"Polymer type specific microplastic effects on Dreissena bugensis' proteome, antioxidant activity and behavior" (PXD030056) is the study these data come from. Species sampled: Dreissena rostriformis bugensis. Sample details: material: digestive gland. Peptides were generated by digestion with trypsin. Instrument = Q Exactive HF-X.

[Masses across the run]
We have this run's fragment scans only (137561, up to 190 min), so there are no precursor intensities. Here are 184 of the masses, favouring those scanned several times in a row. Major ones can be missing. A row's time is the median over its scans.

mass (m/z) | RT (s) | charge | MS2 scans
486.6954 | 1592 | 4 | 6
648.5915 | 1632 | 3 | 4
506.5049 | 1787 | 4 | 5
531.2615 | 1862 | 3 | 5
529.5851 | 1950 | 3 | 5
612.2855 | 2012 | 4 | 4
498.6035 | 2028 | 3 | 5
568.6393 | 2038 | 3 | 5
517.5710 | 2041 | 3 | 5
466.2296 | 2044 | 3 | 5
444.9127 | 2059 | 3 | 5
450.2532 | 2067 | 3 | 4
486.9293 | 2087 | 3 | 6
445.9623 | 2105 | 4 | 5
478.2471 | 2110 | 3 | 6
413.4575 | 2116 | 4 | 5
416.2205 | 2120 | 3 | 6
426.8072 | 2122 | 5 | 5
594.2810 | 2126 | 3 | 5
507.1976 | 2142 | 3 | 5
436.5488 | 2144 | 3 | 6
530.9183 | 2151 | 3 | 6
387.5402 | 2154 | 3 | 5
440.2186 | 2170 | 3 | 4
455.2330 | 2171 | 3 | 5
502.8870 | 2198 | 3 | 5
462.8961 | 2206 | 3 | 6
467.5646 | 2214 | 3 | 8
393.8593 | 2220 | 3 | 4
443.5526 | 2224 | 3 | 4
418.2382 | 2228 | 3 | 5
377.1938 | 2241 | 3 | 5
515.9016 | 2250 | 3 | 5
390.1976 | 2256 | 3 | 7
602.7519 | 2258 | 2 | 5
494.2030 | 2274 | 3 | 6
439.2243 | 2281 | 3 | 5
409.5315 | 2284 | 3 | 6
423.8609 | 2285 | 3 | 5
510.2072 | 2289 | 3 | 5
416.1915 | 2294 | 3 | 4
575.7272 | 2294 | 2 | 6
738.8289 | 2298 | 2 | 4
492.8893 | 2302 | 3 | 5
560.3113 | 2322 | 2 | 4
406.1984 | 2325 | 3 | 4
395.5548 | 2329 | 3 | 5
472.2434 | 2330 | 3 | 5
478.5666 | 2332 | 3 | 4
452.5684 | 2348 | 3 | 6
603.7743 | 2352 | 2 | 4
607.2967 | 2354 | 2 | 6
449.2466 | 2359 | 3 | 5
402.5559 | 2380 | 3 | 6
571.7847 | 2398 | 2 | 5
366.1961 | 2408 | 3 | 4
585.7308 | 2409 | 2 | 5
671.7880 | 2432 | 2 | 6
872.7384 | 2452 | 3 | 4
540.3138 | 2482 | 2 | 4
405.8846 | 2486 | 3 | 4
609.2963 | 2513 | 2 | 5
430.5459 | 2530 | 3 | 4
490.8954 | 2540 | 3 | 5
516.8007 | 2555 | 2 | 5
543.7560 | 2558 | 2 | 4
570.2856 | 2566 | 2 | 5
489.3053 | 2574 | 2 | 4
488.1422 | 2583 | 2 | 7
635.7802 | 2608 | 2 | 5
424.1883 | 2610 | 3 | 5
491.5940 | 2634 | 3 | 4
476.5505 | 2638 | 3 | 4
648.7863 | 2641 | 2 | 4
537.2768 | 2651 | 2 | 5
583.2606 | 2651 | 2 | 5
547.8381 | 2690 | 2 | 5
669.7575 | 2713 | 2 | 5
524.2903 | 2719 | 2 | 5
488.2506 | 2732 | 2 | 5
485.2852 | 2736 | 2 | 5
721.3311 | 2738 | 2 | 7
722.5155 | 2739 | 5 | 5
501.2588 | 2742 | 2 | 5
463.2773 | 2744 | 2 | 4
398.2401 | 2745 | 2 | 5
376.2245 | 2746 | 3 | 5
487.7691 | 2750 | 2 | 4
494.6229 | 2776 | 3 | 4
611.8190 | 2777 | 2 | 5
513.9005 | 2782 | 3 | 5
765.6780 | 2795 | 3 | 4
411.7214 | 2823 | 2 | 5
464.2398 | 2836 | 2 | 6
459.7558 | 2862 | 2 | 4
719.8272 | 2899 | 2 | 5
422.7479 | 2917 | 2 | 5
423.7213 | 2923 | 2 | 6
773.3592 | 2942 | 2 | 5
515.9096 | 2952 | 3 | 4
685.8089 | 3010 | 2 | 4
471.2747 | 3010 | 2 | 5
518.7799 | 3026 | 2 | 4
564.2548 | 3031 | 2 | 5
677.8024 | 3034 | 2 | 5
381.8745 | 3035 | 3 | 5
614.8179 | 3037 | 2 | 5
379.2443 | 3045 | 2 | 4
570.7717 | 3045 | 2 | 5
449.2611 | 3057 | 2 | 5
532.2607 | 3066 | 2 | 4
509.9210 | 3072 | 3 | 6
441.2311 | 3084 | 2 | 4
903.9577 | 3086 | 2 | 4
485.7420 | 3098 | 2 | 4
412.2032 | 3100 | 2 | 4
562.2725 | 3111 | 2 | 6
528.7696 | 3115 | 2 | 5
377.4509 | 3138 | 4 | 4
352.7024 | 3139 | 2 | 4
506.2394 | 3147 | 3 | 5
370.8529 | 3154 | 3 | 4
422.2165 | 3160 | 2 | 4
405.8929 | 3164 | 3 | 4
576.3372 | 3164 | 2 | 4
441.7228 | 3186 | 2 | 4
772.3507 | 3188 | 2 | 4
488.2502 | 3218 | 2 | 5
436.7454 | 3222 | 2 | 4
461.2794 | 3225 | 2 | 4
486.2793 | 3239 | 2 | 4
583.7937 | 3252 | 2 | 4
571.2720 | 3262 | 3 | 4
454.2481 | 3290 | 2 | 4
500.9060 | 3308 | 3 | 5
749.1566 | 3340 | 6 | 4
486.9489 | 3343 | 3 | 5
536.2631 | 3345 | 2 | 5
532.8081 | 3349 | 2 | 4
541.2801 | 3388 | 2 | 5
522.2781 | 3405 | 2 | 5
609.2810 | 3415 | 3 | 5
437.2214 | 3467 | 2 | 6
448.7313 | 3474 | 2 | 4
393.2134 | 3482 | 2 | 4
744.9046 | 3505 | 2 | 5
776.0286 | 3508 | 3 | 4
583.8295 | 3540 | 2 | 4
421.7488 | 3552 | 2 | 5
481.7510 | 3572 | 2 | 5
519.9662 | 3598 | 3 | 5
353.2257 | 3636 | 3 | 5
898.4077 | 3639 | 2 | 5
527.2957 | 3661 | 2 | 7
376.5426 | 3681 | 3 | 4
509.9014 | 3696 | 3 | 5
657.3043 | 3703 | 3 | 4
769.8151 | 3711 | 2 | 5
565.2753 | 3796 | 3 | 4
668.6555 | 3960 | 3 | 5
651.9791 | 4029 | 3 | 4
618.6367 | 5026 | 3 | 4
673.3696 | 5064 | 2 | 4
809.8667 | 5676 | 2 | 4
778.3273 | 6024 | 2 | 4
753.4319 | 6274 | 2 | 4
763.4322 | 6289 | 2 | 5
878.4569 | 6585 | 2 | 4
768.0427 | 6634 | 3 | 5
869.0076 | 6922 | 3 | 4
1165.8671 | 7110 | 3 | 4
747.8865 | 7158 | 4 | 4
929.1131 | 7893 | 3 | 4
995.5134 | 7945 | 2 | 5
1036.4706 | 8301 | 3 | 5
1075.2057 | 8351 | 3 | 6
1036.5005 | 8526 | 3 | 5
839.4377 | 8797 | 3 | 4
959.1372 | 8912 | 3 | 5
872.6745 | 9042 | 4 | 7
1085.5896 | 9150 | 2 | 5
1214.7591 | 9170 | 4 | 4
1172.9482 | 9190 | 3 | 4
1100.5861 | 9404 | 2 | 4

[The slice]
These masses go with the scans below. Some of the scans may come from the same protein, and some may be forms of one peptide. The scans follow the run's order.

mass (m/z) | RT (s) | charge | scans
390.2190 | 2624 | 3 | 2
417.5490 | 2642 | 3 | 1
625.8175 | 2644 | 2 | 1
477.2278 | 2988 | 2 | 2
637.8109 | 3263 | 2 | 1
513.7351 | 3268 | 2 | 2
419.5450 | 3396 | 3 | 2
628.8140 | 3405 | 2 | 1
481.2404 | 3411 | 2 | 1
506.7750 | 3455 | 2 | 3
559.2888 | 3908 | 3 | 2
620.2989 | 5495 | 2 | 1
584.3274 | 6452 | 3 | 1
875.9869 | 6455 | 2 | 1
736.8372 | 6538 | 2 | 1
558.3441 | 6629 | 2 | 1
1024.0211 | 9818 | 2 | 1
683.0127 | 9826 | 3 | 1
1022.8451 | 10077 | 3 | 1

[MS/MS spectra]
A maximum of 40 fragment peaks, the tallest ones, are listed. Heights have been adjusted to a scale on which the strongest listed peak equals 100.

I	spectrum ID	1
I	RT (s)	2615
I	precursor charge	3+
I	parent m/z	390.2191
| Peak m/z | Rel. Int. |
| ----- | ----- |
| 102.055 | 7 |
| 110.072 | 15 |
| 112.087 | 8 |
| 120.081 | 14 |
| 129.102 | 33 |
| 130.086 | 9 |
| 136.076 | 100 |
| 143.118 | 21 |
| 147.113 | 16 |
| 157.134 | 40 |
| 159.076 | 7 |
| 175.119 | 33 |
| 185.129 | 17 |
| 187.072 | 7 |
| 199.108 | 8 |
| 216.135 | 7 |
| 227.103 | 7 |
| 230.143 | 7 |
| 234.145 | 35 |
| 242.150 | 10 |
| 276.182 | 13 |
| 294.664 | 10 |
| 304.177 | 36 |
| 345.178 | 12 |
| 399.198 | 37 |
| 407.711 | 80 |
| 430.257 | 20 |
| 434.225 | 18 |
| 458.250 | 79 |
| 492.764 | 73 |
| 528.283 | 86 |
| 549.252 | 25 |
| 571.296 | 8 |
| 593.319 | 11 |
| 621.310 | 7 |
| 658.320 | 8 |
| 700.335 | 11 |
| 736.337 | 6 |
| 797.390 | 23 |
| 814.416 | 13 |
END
Candidates, best first:
1. LAGLPEEQRR: 99%
Protein: MICOS complex subunit MIC19 (DPMN_005345, A0A9D4MQ29, Dreissena polymorpha)
Peaks accounted for:
175.119 → y1
230.143 → y3++
294.664 → y4++
814.416 → y6
407.711 → y6++
492.764 → y8++
528.283 → y9++
185.129 → b2
242.150 → b3
571.296 → y4-NH3
700.335 → y5-NH3
797.390 → y6-NH3
399.198 → y6-NH3++
157.134 → a2
199.108 → PE-CO internal
227.103 → PE internal
102.055 → Imm-E
112.087 → Imm-R-NH3
Probably mixed in: RFPGYDAESK, 3+, precursor 390.52. Ions: y1 147.113, y2 234.145, b2 304.177, y4 434.225, b4 458.250, y5 549.252, b5 621.310, b6 736.337

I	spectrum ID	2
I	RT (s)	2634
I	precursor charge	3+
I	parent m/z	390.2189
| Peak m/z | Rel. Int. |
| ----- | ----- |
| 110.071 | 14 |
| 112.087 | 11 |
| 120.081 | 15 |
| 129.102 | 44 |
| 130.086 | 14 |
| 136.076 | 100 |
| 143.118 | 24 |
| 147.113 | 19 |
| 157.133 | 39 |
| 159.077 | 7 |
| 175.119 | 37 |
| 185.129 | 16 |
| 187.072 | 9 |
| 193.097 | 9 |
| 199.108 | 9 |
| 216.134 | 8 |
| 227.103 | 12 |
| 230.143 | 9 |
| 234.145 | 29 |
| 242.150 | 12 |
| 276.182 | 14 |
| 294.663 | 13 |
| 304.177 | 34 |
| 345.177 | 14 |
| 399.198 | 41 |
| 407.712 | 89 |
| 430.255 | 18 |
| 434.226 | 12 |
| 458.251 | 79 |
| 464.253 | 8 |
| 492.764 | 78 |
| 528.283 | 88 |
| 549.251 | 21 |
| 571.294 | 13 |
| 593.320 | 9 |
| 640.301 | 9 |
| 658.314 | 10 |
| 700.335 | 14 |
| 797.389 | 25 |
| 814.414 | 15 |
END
Same precursor as scan 1 and at about the same time. Recurring here: scan 1's b3, y1, y3++, y4++, y6, y6++, y8++ and y9++.
Candidates, best first:
1. LAGLPEEQRR: 99%
Protein: MICOS complex subunit MIC19 (DPMN_005345, A0A9D4MQ29, Dreissena polymorpha)
Peaks accounted for:
175.119 → y1
230.143 → y3++
294.663 → y4++
814.414 → y6
407.712 → y6++
464.253 → y7++
492.764 → y8++
528.283 → y9++
185.129 → b2
242.150 → b3
571.294 → y4-NH3
700.335 → y5-NH3
797.389 → y6-NH3
399.198 → y6-NH3++
157.133 → a2
199.108 → PE-CO internal
227.103 → PE internal
640.301 → PEEQR internal
112.087 → Imm-R-NH3

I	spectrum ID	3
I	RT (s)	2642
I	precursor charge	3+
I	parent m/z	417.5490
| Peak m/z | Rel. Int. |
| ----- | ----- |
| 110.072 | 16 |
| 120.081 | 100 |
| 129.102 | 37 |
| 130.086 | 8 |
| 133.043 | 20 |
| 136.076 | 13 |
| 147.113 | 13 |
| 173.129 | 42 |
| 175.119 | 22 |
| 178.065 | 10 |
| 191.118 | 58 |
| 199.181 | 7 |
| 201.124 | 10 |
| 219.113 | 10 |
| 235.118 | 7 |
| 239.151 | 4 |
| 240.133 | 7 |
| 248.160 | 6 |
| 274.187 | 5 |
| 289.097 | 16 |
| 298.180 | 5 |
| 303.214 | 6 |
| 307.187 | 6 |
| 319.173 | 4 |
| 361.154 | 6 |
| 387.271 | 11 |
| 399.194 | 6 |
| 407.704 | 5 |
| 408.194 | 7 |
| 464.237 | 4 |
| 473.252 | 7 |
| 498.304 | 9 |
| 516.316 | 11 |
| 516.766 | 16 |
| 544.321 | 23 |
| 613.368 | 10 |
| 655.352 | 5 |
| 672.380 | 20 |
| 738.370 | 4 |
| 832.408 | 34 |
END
Candidates, best first:
1. AFSIC[Carbamidomethyl]QKPSGR: 99%
Protein: C-type lectin domain-containing protein (DPMN_194835, A0A9D4B7R8, Dreissena polymorpha)
Peaks accounted for:
175.119 → y1
319.173 → y3
544.321 → y5
672.380 → y6
832.408 → y7
473.252 → y8++
516.766 → y9++
219.113 → b2
655.352 → y6-NH3
407.704 → y7-H2O++
408.194 → y7-NH3++
191.118 → a2
173.129 → SI-CO internal
201.124 → SI internal
289.097 → C[Carbamidomethyl]Q internal
361.154 → SIC[Carbamidomethyl] internal
120.081 → Imm-F
133.043 → Imm-C(cam)

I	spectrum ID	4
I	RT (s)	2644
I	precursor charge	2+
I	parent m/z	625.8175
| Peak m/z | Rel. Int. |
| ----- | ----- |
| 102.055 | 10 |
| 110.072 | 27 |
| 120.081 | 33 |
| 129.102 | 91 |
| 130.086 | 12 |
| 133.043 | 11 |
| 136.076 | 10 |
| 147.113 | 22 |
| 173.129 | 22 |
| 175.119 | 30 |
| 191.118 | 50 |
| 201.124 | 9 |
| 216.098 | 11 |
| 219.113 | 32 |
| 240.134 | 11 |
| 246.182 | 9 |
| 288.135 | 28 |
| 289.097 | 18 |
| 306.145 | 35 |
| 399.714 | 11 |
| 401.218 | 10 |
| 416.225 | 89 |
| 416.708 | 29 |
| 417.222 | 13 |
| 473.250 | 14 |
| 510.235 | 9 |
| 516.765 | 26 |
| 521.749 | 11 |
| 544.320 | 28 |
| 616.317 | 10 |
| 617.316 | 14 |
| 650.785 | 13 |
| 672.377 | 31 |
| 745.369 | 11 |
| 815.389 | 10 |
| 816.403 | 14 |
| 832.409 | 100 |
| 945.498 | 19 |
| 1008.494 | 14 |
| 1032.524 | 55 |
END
Same neutral mass as scan 3, at another charge and at about the same time. Recurring here: that scan's b2, y1, y5, y6, y7, y8++ and y9++.
Candidates, best first:
1. AFSIC[Carbamidomethyl]QKPSGR: 99%
Protein: C-type lectin domain-containing protein (DPMN_194835, A0A9D4B7R8, Dreissena polymorpha)
Peaks accounted for:
175.119 → y1
416.225 → y4
544.320 → y5
672.377 → y6
832.409 → y7
416.708 → y7++
945.498 → y8
473.250 → y8++
1032.524 → y9
516.765 → y9++
219.113 → b2
306.145 → b3
815.389 → y7-NH3
288.135 → b3-H2O
401.218 → b4-H2O
191.118 → a2
173.129 → SI-CO internal
201.124 → SI internal
289.097 → C[Carbamidomethyl]Q internal
120.081 → Imm-F
133.043 → Imm-C(cam)

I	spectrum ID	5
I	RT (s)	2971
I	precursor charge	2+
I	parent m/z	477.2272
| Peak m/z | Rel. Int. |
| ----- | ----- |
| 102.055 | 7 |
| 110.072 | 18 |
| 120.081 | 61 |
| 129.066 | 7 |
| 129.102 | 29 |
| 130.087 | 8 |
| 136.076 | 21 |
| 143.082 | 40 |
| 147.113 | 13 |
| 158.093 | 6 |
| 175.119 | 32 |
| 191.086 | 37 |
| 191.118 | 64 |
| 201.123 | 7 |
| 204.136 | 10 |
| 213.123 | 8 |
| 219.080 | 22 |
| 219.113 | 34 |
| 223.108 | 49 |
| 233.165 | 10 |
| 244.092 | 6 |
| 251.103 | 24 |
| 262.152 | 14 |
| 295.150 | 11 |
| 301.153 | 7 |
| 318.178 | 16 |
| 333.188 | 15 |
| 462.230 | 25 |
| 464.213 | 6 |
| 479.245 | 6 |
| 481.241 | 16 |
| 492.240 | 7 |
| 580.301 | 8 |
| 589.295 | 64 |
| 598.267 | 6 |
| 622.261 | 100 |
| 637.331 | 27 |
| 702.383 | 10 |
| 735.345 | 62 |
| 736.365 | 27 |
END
Candidates, best first:
1. AFIC[Carbamidomethyl]EASR: 99%
Protein: C-type lectin domain-containing protein (DPMN_194835, A0A9D4B7R8, Dreissena polymorpha)
Peaks accounted for:
175.119 → y1
262.152 → y2
333.188 → y3
462.230 → y4
622.261 → y5
735.345 → y6
219.113 → b2
158.093 → y1-NH3
223.108 → y4-NH3++
191.118 → a2
102.055 → Imm-E
120.081 → Imm-F

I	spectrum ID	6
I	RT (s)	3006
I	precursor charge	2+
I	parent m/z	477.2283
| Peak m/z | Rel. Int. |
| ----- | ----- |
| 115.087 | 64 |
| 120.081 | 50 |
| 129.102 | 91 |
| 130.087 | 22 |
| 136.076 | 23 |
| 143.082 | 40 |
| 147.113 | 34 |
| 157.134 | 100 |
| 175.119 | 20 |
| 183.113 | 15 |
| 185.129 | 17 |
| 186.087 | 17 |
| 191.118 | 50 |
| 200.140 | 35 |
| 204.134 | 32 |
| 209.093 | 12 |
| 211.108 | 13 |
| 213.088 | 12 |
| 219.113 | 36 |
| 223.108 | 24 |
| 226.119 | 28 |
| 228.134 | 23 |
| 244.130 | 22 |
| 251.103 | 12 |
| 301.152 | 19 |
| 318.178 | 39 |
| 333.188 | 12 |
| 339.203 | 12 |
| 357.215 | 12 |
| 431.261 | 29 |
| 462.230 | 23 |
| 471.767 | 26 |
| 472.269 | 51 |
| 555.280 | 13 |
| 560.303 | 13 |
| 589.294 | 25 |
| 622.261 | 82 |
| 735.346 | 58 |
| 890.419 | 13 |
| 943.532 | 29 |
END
Same precursor as scan 5. The peaks in common include that scan's b2, y1, y3, y4, y5 and y6.
Candidates, best first:
1. AFIC[Carbamidomethyl]EASR: 99%
Protein: C-type lectin domain-containing protein (DPMN_194835, A0A9D4B7R8, Dreissena polymorpha)
Peaks accounted for:
175.119 → y1
333.188 → y3
462.230 → y4
622.261 → y5
735.346 → y6
219.113 → b2
223.108 → y4-NH3++
191.118 → a2
120.081 → Imm-F
Probably mixed in: AIDKLDNTEINGK, 3+, precursor 477.59. Ions: y1 147.113, b2 185.129, y2 204.134, y3 318.178, y4 431.261, y5 560.303, y8 890.419

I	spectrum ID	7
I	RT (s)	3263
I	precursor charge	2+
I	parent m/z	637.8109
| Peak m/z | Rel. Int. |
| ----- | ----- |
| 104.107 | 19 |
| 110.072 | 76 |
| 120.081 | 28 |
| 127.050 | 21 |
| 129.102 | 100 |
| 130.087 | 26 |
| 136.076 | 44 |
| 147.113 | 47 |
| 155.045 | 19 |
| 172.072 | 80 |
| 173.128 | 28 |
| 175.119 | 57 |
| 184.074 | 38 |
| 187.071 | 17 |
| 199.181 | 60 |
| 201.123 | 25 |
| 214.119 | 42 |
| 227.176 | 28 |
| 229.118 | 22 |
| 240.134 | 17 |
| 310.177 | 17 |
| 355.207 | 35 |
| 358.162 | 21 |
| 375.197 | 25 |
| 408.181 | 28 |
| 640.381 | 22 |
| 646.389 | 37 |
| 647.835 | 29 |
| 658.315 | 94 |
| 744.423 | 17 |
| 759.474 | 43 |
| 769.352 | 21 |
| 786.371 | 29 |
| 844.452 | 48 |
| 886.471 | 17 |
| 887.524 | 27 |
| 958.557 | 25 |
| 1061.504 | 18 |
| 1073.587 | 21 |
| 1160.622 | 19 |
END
Candidates, best first:
1. TDGQIDRQADR: 25%
Protein: Uncharacterized protein (DPMN_001975, A0A9D4MI91, Dreissena polymorpha), if the peptide is right
Peaks accounted for:
175.119 → y1
786.371 → b7
769.352 → b7-NH3

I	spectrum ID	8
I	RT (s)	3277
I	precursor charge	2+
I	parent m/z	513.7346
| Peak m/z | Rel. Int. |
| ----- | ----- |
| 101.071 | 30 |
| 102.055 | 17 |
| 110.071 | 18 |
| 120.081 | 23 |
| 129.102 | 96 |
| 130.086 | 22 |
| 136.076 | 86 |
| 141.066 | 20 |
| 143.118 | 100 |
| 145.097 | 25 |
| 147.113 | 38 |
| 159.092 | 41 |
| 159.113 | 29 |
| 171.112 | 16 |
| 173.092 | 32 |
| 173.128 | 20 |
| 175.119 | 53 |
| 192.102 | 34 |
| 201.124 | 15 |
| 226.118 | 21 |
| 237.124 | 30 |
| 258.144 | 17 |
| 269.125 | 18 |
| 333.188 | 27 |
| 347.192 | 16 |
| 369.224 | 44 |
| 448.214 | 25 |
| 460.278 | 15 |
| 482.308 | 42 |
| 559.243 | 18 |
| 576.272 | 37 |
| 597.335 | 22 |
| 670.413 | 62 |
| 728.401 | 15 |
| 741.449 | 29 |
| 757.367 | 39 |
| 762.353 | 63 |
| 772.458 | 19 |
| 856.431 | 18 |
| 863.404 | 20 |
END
Candidates, best first:
1. YTWQDSAR: 98%
Protein: C-type lectin domain-containing protein (DPMN_194835, A0A9D4B7R8, Dreissena polymorpha)
Peaks accounted for:
175.119 → y1
333.188 → y3
448.214 → y4
576.272 → y5
762.353 → y6
863.404 → y7
559.243 → y5-NH3
237.124 → a2
101.071 → Imm-Q
136.076 → Imm-Y
159.092 → Imm-W

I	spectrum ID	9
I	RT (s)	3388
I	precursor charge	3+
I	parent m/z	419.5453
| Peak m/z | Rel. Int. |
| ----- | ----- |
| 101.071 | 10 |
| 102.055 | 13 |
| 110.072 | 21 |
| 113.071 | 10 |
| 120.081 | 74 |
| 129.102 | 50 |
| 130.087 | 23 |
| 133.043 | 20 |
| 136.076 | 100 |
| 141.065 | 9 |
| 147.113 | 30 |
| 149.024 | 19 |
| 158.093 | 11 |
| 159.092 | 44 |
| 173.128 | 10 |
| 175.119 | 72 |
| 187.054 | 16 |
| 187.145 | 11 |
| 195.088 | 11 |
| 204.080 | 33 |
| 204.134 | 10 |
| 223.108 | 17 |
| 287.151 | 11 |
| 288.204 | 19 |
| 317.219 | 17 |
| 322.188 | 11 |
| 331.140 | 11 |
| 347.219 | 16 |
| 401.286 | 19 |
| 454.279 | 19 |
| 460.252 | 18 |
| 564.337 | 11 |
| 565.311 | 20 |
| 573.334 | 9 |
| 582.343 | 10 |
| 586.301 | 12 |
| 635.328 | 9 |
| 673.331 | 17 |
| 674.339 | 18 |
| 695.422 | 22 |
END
Candidates, best first:
1. C[Carbamidomethyl]ASGWIQHGIK: 99%
Protein: C-type lectin domain-containing protein (DPMN_194835, A0A9D4B7R8, Dreissena polymorpha)
Peaks accounted for:
147.113 → y1
317.219 → y3
454.279 → y4
582.343 → y5
695.422 → y6
129.102 → y1-H2O
130.087 → y1-NH3
565.311 → y5-NH3
133.043 → a1
204.080 → a2
331.140 → SGW internal
101.071 → Imm-Q
110.072 → Imm-H
159.092 → Imm-W

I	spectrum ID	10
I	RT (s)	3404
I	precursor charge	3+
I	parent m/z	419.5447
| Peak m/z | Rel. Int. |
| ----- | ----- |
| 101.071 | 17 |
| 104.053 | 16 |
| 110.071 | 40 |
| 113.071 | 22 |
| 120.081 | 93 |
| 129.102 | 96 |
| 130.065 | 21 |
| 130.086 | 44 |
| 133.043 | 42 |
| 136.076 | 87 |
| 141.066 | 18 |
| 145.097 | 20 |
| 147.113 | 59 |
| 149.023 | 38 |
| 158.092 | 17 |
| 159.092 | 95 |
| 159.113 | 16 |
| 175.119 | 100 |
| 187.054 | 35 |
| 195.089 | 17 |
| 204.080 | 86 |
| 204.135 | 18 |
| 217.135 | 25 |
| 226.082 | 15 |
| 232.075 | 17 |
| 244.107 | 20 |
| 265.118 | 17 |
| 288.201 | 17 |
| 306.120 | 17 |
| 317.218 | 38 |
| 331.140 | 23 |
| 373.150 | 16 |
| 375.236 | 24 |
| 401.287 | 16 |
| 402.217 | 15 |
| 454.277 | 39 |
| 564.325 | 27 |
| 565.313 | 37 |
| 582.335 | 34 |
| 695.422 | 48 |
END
The same precursor as scan 9 and at about the same time. Shared peaks include that scan's y1, y3, y4, y5 and y6.
Candidates, best first:
1. C[Carbamidomethyl]ASGWIQHGIK: 99%
Protein: C-type lectin domain-containing protein (DPMN_194835, A0A9D4B7R8, Dreissena polymorpha)
Peaks accounted for:
147.113 → y1
317.218 → y3
159.113 → y3++
454.277 → y4
582.335 → y5
695.422 → y6
232.075 → b2
129.102 → y1-H2O
130.086 → y1-NH3
565.313 → y5-NH3
133.043 → a1
204.080 → a2
195.089 → HG internal
244.107 → GW internal
331.140 → SGW internal
101.071 → Imm-Q
110.071 → Imm-H
159.092 → Imm-W

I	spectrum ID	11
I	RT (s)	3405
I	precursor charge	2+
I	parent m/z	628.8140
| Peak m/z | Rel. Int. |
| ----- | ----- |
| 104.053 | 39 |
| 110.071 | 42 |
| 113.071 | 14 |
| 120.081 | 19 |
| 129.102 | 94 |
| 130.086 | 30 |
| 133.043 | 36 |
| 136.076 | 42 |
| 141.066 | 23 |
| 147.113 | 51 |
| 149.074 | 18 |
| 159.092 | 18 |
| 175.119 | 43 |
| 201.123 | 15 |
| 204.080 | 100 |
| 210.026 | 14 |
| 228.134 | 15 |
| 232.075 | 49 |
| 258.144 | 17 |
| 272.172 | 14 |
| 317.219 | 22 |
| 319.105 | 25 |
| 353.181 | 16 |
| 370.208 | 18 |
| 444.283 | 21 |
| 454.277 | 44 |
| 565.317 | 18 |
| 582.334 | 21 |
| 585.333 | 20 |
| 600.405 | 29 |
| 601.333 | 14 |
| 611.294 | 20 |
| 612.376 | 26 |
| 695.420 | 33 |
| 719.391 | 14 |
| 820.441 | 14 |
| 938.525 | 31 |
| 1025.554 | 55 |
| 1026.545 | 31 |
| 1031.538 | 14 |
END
Same neutral mass as scan 9, at another charge and at about the same time. Recurring here: scan 9's y1, y3, y4, y5 and y6.
Candidates, best first:
1. C[Carbamidomethyl]ASGWIQHGIK: 99%
Protein: C-type lectin domain-containing protein (DPMN_194835, A0A9D4B7R8, Dreissena polymorpha)
Peaks accounted for:
147.113 → y1
317.219 → y3
454.277 → y4
582.334 → y5
695.420 → y6
938.525 → y8
1025.554 → y9
232.075 → b2
319.105 → b3
129.102 → y1-H2O
130.086 → y1-NH3
133.043 → a1
204.080 → a2
110.071 → Imm-H
159.092 → Imm-W

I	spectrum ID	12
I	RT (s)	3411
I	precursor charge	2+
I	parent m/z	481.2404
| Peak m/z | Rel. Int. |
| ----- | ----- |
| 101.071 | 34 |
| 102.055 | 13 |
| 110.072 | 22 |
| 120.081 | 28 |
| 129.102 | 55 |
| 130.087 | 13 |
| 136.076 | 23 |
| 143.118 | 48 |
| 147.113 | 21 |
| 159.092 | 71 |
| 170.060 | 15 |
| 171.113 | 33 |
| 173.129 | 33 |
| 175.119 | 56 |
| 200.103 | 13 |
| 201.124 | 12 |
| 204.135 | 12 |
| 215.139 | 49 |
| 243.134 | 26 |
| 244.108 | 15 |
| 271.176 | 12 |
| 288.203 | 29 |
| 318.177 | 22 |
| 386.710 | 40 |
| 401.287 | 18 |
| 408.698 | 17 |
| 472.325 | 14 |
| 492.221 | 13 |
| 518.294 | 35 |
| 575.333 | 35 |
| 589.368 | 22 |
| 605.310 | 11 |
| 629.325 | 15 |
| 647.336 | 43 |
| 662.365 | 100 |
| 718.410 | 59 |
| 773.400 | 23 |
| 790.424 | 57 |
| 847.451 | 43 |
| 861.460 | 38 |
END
Candidates, best first:
1. AGWESINGK: 99%
Protein: C-type lectin domain-containing protein (DPMN_194835, A0A9D4B7R8, Dreissena polymorpha)
Peaks accounted for:
147.113 → y1
204.135 → y2
318.177 → y3
518.294 → y5
647.336 → y6
129.102 → y1-H2O
130.087 → y1-NH3
629.325 → y6-H2O
408.698 → y7-NH3++
101.071 → a2
102.055 → Imm-E
159.092 → Imm-W

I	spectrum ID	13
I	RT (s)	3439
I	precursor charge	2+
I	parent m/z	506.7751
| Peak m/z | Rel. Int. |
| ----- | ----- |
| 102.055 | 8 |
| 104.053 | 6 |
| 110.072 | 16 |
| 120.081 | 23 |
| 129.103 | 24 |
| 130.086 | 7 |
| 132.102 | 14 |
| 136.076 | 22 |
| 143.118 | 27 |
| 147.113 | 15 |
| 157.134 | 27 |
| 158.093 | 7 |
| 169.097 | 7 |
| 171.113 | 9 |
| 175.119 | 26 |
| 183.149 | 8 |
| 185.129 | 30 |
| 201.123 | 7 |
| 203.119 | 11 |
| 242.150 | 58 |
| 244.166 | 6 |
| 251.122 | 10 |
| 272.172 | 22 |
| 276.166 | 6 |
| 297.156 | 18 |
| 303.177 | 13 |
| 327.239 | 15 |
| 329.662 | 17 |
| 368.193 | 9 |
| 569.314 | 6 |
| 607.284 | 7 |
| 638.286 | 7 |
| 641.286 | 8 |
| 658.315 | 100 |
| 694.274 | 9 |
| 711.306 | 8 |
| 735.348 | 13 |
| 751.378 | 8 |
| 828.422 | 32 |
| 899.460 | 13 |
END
Against scan 2, this peptide measures about 156.10 Da lighter. The peaks in common include scan 2's b2, b3 and y1. Shifted by that mass, divided by the ion's charge: scan 2's y6 to 658.315 (y5 here), y6++ to 329.662 (y5++ here).
Candidates, best first:
1. LAGLPEEQR: 99%
Protein: MICOS complex subunit MIC19 (DPMN_005345, A0A9D4MQ29, Dreissena polymorpha)
Peaks accounted for:
175.119 → y1
303.177 → y2
658.315 → y5
329.662 → y5++
828.422 → y7
899.460 → y8
185.129 → b2
242.150 → b3
158.093 → y1-NH3
641.286 → y5-NH3
157.134 → a2
143.118 → GL-CO internal
171.113 → GL internal
102.055 → Imm-E

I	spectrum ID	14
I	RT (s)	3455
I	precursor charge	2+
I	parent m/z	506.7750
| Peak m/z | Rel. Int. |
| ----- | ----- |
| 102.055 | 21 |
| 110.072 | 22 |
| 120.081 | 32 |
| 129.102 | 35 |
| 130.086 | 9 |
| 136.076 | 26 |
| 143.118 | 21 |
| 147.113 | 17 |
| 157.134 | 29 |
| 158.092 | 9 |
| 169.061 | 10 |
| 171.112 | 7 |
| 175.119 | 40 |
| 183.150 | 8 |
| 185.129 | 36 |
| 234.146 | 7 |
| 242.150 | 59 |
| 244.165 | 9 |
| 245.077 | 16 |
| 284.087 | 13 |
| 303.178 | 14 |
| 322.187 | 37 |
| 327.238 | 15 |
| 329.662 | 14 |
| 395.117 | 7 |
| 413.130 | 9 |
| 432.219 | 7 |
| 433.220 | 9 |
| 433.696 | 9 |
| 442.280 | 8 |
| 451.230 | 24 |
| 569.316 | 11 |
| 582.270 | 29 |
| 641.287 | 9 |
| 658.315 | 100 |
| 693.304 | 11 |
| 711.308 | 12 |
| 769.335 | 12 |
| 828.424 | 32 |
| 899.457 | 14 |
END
The same precursor as scan 13 and at about the same time. Shared peaks include scan 13's b2, b3, y1, y2, y5, y5++, y7 and y8.
Candidates, best first:
1. LAGLPEEQR: 99%
Protein: MICOS complex subunit MIC19 (DPMN_005345, A0A9D4MQ29, Dreissena polymorpha)
Peaks accounted for:
175.119 → y1
303.178 → y2
432.219 → y3
658.315 → y5
329.662 → y5++
828.424 → y7
899.457 → y8
185.129 → b2
242.150 → b3
158.092 → y1-NH3
641.287 → y5-NH3
157.134 → a2
143.118 → GL-CO internal
171.112 → GL internal
102.055 → Imm-E

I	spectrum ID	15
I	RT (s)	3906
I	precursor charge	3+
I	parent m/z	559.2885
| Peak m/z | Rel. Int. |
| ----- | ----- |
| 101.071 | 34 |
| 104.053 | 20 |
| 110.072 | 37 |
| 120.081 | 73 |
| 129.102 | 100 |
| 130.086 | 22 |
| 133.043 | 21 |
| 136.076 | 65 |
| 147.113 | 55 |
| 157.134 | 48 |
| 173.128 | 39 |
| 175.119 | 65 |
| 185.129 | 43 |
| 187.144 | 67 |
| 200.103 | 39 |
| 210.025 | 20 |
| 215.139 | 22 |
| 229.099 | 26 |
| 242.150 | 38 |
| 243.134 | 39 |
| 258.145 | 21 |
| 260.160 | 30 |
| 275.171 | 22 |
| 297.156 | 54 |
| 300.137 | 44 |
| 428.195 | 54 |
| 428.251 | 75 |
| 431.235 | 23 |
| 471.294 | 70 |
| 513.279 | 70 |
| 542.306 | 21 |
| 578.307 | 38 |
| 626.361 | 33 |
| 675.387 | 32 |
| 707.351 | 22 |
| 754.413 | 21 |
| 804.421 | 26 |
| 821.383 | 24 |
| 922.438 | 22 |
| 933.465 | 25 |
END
Candidates, best first: none found

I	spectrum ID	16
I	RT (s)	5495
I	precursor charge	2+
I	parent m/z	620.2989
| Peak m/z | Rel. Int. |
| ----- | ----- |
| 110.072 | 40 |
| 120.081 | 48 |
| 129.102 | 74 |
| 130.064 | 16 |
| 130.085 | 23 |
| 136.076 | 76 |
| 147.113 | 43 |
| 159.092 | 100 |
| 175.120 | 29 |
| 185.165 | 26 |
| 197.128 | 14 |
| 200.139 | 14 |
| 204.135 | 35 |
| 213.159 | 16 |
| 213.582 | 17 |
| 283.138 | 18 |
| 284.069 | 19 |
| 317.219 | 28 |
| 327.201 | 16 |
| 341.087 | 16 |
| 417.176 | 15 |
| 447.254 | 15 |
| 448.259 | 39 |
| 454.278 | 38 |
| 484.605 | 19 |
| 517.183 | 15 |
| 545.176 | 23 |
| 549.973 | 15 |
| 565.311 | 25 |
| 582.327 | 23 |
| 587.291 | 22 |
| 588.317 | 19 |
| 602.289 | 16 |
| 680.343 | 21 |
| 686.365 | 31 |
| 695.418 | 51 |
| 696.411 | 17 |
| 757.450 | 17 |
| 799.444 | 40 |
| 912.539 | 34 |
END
Relative to scan 10, this peptide measures about 17.03 Da lighter. Shared peaks include that scan's y1, y3, y4, y5 and y6.
Candidates, best first:
1. C[Pyro-carbamidomethyl]ASGWIQHGIK: 70%
Protein: C-type lectin domain-containing protein (DPMN_194835, A0A9D4B7R8, Dreissena polymorpha), if the peptide is right
Peaks accounted for:
147.113 → y1
317.219 → y3
454.278 → y4
582.327 → y5
695.418 → y6
545.176 → b5
129.102 → y1-H2O
130.085 → y1-NH3
565.311 → y5-NH3
284.069 → b3-H2O
341.087 → b4-H2O
517.183 → a5
110.072 → Imm-H
159.092 → Imm-W

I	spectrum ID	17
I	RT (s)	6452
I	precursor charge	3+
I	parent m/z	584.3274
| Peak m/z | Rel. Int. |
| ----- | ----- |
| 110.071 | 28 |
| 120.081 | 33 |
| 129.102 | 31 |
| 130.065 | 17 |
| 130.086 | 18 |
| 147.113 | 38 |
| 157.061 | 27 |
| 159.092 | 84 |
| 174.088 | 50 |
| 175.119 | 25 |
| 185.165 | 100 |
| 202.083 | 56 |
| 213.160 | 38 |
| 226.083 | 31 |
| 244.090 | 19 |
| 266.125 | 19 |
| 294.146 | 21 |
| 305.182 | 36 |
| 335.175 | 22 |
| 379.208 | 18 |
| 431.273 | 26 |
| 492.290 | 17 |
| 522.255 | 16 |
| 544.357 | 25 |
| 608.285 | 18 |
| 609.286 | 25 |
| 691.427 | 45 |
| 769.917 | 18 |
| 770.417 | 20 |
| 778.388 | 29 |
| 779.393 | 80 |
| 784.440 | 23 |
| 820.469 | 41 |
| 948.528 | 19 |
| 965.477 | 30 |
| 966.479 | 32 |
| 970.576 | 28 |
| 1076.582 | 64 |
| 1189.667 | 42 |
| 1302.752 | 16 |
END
Candidates, best first:
1. VLASIC[Carbamidomethyl]HGPWVLISAK: 90%
Protein: DJ-1/PfpI domain-containing protein (DPMN_169386, A0A9D4DUK1, Dreissena polymorpha)
Peaks accounted for:
147.113 → y1
305.182 → y3
970.576 → y9
769.917 → y14++
213.160 → b2
129.102 → y1-H2O
130.086 → y1-NH3
185.165 → a2
110.071 → Imm-H
159.092 → Imm-W
770.417 → y14++ isotope

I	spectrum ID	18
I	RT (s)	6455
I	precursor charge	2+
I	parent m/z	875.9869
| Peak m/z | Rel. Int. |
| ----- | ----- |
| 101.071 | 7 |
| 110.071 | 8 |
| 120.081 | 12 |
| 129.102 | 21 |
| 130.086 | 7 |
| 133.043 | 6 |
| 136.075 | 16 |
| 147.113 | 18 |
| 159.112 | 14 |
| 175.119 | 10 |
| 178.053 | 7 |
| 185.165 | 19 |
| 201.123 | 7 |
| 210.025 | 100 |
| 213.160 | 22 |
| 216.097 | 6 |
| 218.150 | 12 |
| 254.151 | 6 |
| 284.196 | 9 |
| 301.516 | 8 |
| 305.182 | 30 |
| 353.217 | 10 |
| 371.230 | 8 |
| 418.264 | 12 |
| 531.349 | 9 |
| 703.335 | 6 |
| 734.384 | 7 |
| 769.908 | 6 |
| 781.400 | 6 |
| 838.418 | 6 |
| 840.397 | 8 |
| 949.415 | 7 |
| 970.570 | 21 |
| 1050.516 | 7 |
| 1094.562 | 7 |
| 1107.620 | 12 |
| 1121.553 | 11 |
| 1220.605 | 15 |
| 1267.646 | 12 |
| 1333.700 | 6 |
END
The same neutral mass as scan 17, at another charge and at about the same time. The peaks in common include that scan's b2, y1, y3, y9 and y14++.
Candidates, best first:
1. VLASIC[Carbamidomethyl]HGPWVLISAK: 99%
Protein: DJ-1/PfpI domain-containing protein (DPMN_169386, A0A9D4DUK1, Dreissena polymorpha)
Peaks accounted for:
147.113 → y1
218.150 → y2
305.182 → y3
418.264 → y4
531.349 → y5
970.570 → y9
1107.620 → y10
1267.646 → y11
734.384 → y13++
769.908 → y14++
213.160 → b2
284.196 → b3
371.230 → b4
781.400 → b7
838.418 → b8
1121.553 → b10
1220.605 → b11
1333.700 → b12
129.102 → y1-H2O
130.086 → y1-NH3
201.123 → y2-NH3
353.217 → b4-H2O
185.165 → a2
110.071 → Imm-H
133.043 → Imm-C(cam)

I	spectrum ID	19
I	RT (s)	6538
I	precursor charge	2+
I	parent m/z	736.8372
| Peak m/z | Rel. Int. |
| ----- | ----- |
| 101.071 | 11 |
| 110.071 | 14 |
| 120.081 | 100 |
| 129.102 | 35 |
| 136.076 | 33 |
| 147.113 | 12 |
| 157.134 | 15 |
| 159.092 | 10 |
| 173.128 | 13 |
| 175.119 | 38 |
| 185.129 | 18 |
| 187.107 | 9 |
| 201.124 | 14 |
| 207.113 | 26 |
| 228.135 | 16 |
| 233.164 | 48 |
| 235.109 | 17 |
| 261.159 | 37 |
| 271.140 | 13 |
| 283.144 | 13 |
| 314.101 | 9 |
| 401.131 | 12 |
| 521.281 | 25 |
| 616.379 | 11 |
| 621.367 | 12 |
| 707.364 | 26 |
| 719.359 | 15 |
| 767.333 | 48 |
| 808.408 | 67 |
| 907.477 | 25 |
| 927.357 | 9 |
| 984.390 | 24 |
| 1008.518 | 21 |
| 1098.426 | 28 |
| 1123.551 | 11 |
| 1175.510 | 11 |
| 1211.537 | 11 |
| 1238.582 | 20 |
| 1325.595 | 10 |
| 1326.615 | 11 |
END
Candidates, best first:
1. FSDDTVTWFQAR: 90%
Protein: C-type lectin domain-containing protein (DPMN_194835, A0A9D4B7R8, Dreissena polymorpha)
Peaks accounted for:
175.119 → y1
521.281 → y4
707.364 → y5
808.408 → y6
907.477 → y7
1008.518 → y8
1123.551 → y9
1238.582 → y10
1325.595 → y11
235.109 → b2
207.113 → a2
173.128 → TV-CO internal
201.124 → TV internal
101.071 → Imm-Q
120.081 → Imm-F
159.092 → Imm-W

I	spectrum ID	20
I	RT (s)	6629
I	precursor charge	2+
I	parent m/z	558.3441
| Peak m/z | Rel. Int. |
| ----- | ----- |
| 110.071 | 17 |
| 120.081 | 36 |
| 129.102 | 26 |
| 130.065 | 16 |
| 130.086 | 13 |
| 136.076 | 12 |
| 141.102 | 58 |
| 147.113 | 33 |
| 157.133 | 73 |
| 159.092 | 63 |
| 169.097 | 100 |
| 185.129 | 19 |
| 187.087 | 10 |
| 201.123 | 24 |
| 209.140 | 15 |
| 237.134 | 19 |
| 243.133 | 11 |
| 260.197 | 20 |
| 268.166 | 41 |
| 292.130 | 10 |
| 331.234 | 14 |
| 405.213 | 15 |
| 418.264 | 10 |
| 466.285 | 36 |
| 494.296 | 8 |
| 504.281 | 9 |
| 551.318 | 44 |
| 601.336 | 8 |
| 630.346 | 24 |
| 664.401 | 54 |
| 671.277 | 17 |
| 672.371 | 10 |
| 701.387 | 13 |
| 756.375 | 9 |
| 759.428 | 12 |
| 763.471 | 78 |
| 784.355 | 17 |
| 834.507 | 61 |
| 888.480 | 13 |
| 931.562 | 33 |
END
Candidates, best first:
1. AIPAVLGYALK: 99%
Protein: C-type lectin domain-containing protein (DPMN_194835, A0A9D4B7R8, Dreissena polymorpha)
Peaks accounted for:
147.113 → y1
260.197 → y2
331.234 → y3
494.296 → y4
551.318 → y5
664.401 → y6
763.471 → y7
834.507 → y8
931.562 → y9
466.285 → y9++
185.129 → b2
129.102 → y1-H2O
130.086 → y1-NH3
157.133 → a2
141.102 → PA-CO internal
169.097 → PA internal
268.166 → PAV internal
292.130 → GYA internal
405.213 → LGYA internal
601.336 → PAVLGY internal
136.076 → Imm-Y

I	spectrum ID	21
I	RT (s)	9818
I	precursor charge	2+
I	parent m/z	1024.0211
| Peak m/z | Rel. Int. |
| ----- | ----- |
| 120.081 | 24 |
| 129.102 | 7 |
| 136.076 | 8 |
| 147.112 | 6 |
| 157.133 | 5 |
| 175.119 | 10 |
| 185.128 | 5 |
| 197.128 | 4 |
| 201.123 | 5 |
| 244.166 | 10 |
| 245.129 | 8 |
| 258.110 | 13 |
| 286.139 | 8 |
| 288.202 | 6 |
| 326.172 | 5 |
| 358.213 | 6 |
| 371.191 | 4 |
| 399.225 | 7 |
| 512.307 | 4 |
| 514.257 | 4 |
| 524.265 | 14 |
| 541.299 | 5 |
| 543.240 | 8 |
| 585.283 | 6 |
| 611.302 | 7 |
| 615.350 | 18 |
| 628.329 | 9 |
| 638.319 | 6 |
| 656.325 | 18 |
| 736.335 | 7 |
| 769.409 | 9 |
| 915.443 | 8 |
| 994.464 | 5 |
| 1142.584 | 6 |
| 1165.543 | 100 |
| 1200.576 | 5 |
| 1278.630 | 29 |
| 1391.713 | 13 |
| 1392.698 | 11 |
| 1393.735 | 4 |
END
Candidates, best first:
1. AADIDGLIIPGGFAPDYWR: 99%
Protein: DJ-1/PfpI domain-containing protein (DPMN_169386, A0A9D4DUK1, Dreissena polymorpha)
Peaks accounted for:
175.119 → y1
524.265 → y3
736.335 → y5
1165.543 → y10
1278.630 → y11
1391.713 → y12
258.110 → b3
371.191 → b4
543.240 → b6
656.325 → b7
769.409 → b8
638.319 → b7-H2O
628.329 → a7
286.139 → IDG internal
399.225 → IDGL internal
120.081 → Imm-F
136.076 → Imm-Y

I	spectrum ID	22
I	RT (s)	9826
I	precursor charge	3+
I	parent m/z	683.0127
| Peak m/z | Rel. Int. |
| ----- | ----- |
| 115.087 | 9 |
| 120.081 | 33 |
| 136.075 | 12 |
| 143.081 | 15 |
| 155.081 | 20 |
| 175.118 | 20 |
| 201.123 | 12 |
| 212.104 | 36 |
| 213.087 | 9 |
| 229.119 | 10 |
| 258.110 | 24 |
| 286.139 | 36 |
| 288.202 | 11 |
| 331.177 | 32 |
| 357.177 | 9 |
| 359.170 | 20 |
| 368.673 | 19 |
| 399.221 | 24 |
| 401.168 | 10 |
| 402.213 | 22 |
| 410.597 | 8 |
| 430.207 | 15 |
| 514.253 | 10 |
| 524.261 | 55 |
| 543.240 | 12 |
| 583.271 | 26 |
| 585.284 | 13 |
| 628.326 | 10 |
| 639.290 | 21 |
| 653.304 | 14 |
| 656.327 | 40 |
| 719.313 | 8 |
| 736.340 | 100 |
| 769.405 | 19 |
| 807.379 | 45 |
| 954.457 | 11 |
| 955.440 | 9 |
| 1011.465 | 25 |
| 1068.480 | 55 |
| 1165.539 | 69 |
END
Same neutral mass as scan 21, at another charge and at about the same time. Recurring here: scan 21's b3, b6, b7, b8, y1, y3, y5 and y10.
Candidates, best first:
1. AADIDGLIIPGGFAPDYWR: 99%
Protein: DJ-1/PfpI domain-containing protein (DPMN_169386, A0A9D4DUK1, Dreissena polymorpha)
Peaks accounted for:
175.118 → y1
524.261 → y3
639.290 → y4
736.340 → y5
368.673 → y5++
807.379 → y6
954.457 → y7
1011.465 → y8
1068.480 → y9
1165.539 → y10
583.271 → y10++
143.081 → b2
258.110 → b3
543.240 → b6
656.327 → b7
769.405 → b8
719.313 → y5-NH3
115.087 → a2
628.326 → a7
155.081 → PG internal
201.123 → DI-CO internal
212.104 → PGG internal
213.087 → PD internal
229.119 → DI internal
286.139 → IDG internal
359.170 → PGGF internal
399.221 → IDGL internal
401.168 → DIDG internal
430.207 → PGGFA internal
120.081 → Imm-F
136.075 → Imm-Y

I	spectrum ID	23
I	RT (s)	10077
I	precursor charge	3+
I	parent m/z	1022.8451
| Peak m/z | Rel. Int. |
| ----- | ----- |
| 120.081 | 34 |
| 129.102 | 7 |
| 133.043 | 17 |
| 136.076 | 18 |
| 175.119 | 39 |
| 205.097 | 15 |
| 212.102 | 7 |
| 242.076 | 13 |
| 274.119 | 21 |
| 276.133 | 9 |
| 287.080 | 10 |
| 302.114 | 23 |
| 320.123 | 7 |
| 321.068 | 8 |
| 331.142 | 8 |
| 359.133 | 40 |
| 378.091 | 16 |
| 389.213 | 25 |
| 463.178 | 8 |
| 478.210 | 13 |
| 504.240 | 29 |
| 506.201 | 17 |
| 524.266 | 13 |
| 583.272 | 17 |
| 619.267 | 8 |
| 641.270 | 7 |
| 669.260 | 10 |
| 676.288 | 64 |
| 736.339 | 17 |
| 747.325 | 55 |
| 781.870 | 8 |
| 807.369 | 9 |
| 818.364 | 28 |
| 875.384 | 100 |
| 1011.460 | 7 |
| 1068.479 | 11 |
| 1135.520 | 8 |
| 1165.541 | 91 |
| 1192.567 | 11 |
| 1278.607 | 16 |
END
Candidates, best first:
1. AEYGIDEIQAADIDGLIIPGGFAPDYWR as its M+1 isotope: 85%
Protein: DJ-1/PfpI domain-containing protein (DPMN_169386, A0A9D4DUK1, Dreissena polymorpha)
Peaks accounted for:
175.119 → y1
524.266 → y3
736.339 → y5
807.369 → y6
1011.460 → y8
1068.479 → y9
1165.541 → y10
583.272 → y10++
1278.607 → y11
212.102 → PGG internal
276.133 → GFA internal
120.081 → Imm-F
136.076 → Imm-Y

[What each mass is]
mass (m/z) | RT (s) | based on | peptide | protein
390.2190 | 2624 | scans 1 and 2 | LAGLPEEQRR | MICOS complex subunit MIC19 (A0A9D4MQ29)
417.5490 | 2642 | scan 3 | AFSIC[Carbamidomethyl]QKPSGR | C-type lectin domain-containing protein (A0A9D4B7R8)
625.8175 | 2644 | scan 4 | AFSIC[Carbamidomethyl]QKPSGR | C-type lectin domain-containing protein (A0A9D4B7R8)
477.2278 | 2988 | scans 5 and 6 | AFIC[Carbamidomethyl]EASR | C-type lectin domain-containing protein (A0A9D4B7R8)
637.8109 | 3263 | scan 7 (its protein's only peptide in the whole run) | TDGQIDRQADR (only a guess) | Uncharacterized protein (A0A9D4MI91), if the peptide is right (rests on one peptide)
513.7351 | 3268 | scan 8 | YTWQDSAR | C-type lectin domain-containing protein (A0A9D4B7R8)
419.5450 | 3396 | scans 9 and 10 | C[Carbamidomethyl]ASGWIQHGIK | C-type lectin domain-containing protein (A0A9D4B7R8)
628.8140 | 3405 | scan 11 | C[Carbamidomethyl]ASGWIQHGIK | C-type lectin domain-containing protein (A0A9D4B7R8)
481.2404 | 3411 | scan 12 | AGWESINGK | C-type lectin domain-containing protein (A0A9D4B7R8)
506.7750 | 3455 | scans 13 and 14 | LAGLPEEQR | MICOS complex subunit MIC19 (A0A9D4MQ29)
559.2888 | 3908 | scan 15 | unlabelled | -
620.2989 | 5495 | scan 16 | C[Pyro-carbamidomethyl]ASGWIQHGIK (uncertain) | C-type lectin domain-containing protein (A0A9D4B7R8), if the peptide is right
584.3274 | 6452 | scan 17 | VLASIC[Carbamidomethyl]HGPWVLISAK | DJ-1/PfpI domain-containing protein (A0A9D4DUK1)
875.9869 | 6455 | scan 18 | VLASIC[Carbamidomethyl]HGPWVLISAK | DJ-1/PfpI domain-containing protein (A0A9D4DUK1)
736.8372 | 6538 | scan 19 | FSDDTVTWFQAR | C-type lectin domain-containing protein (A0A9D4B7R8)
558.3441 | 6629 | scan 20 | AIPAVLGYALK | C-type lectin domain-containing protein (A0A9D4B7R8)
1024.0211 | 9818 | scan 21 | AADIDGLIIPGGFAPDYWR | DJ-1/PfpI domain-containing protein (A0A9D4DUK1)
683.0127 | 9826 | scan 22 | AADIDGLIIPGGFAPDYWR | DJ-1/PfpI domain-containing protein (A0A9D4DUK1)
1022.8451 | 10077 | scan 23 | AEYGIDEIQAADIDGLIIPGGFAPDYWR as its M+1 isotope | DJ-1/PfpI domain-containing protein (A0A9D4DUK1)

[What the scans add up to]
- Scans 1, 2, 13 and 14: 2 peptides of MICOS complex subunit MIC19 (DPMN_005345, A0A9D4MQ29, Dreissena polymorpha). These scans cover residues 31-40 of its 151 residues.
- Scans 3, 4, 5, 6, 8, 9, 10, 11, 12, 19 and 20: 7 peptides of C-type lectin domain-containing protein (DPMN_194835, A0A9D4B7R8, Dreissena polymorpha). These scans cover residues 336-344, 398-408, 469-490, 664-675, 1468-1475 and 1516-1523 of its 1976 residues. Scan 16 may belong here too.
- Scans 17, 18, 21, 22 and 23: 3 peptides of DJ-1/PfpI domain-containing protein (DPMN_169386, A0A9D4DUK1, Dreissena polymorpha). These scans cover residues 54-81 and 99-114 of its 171 residues.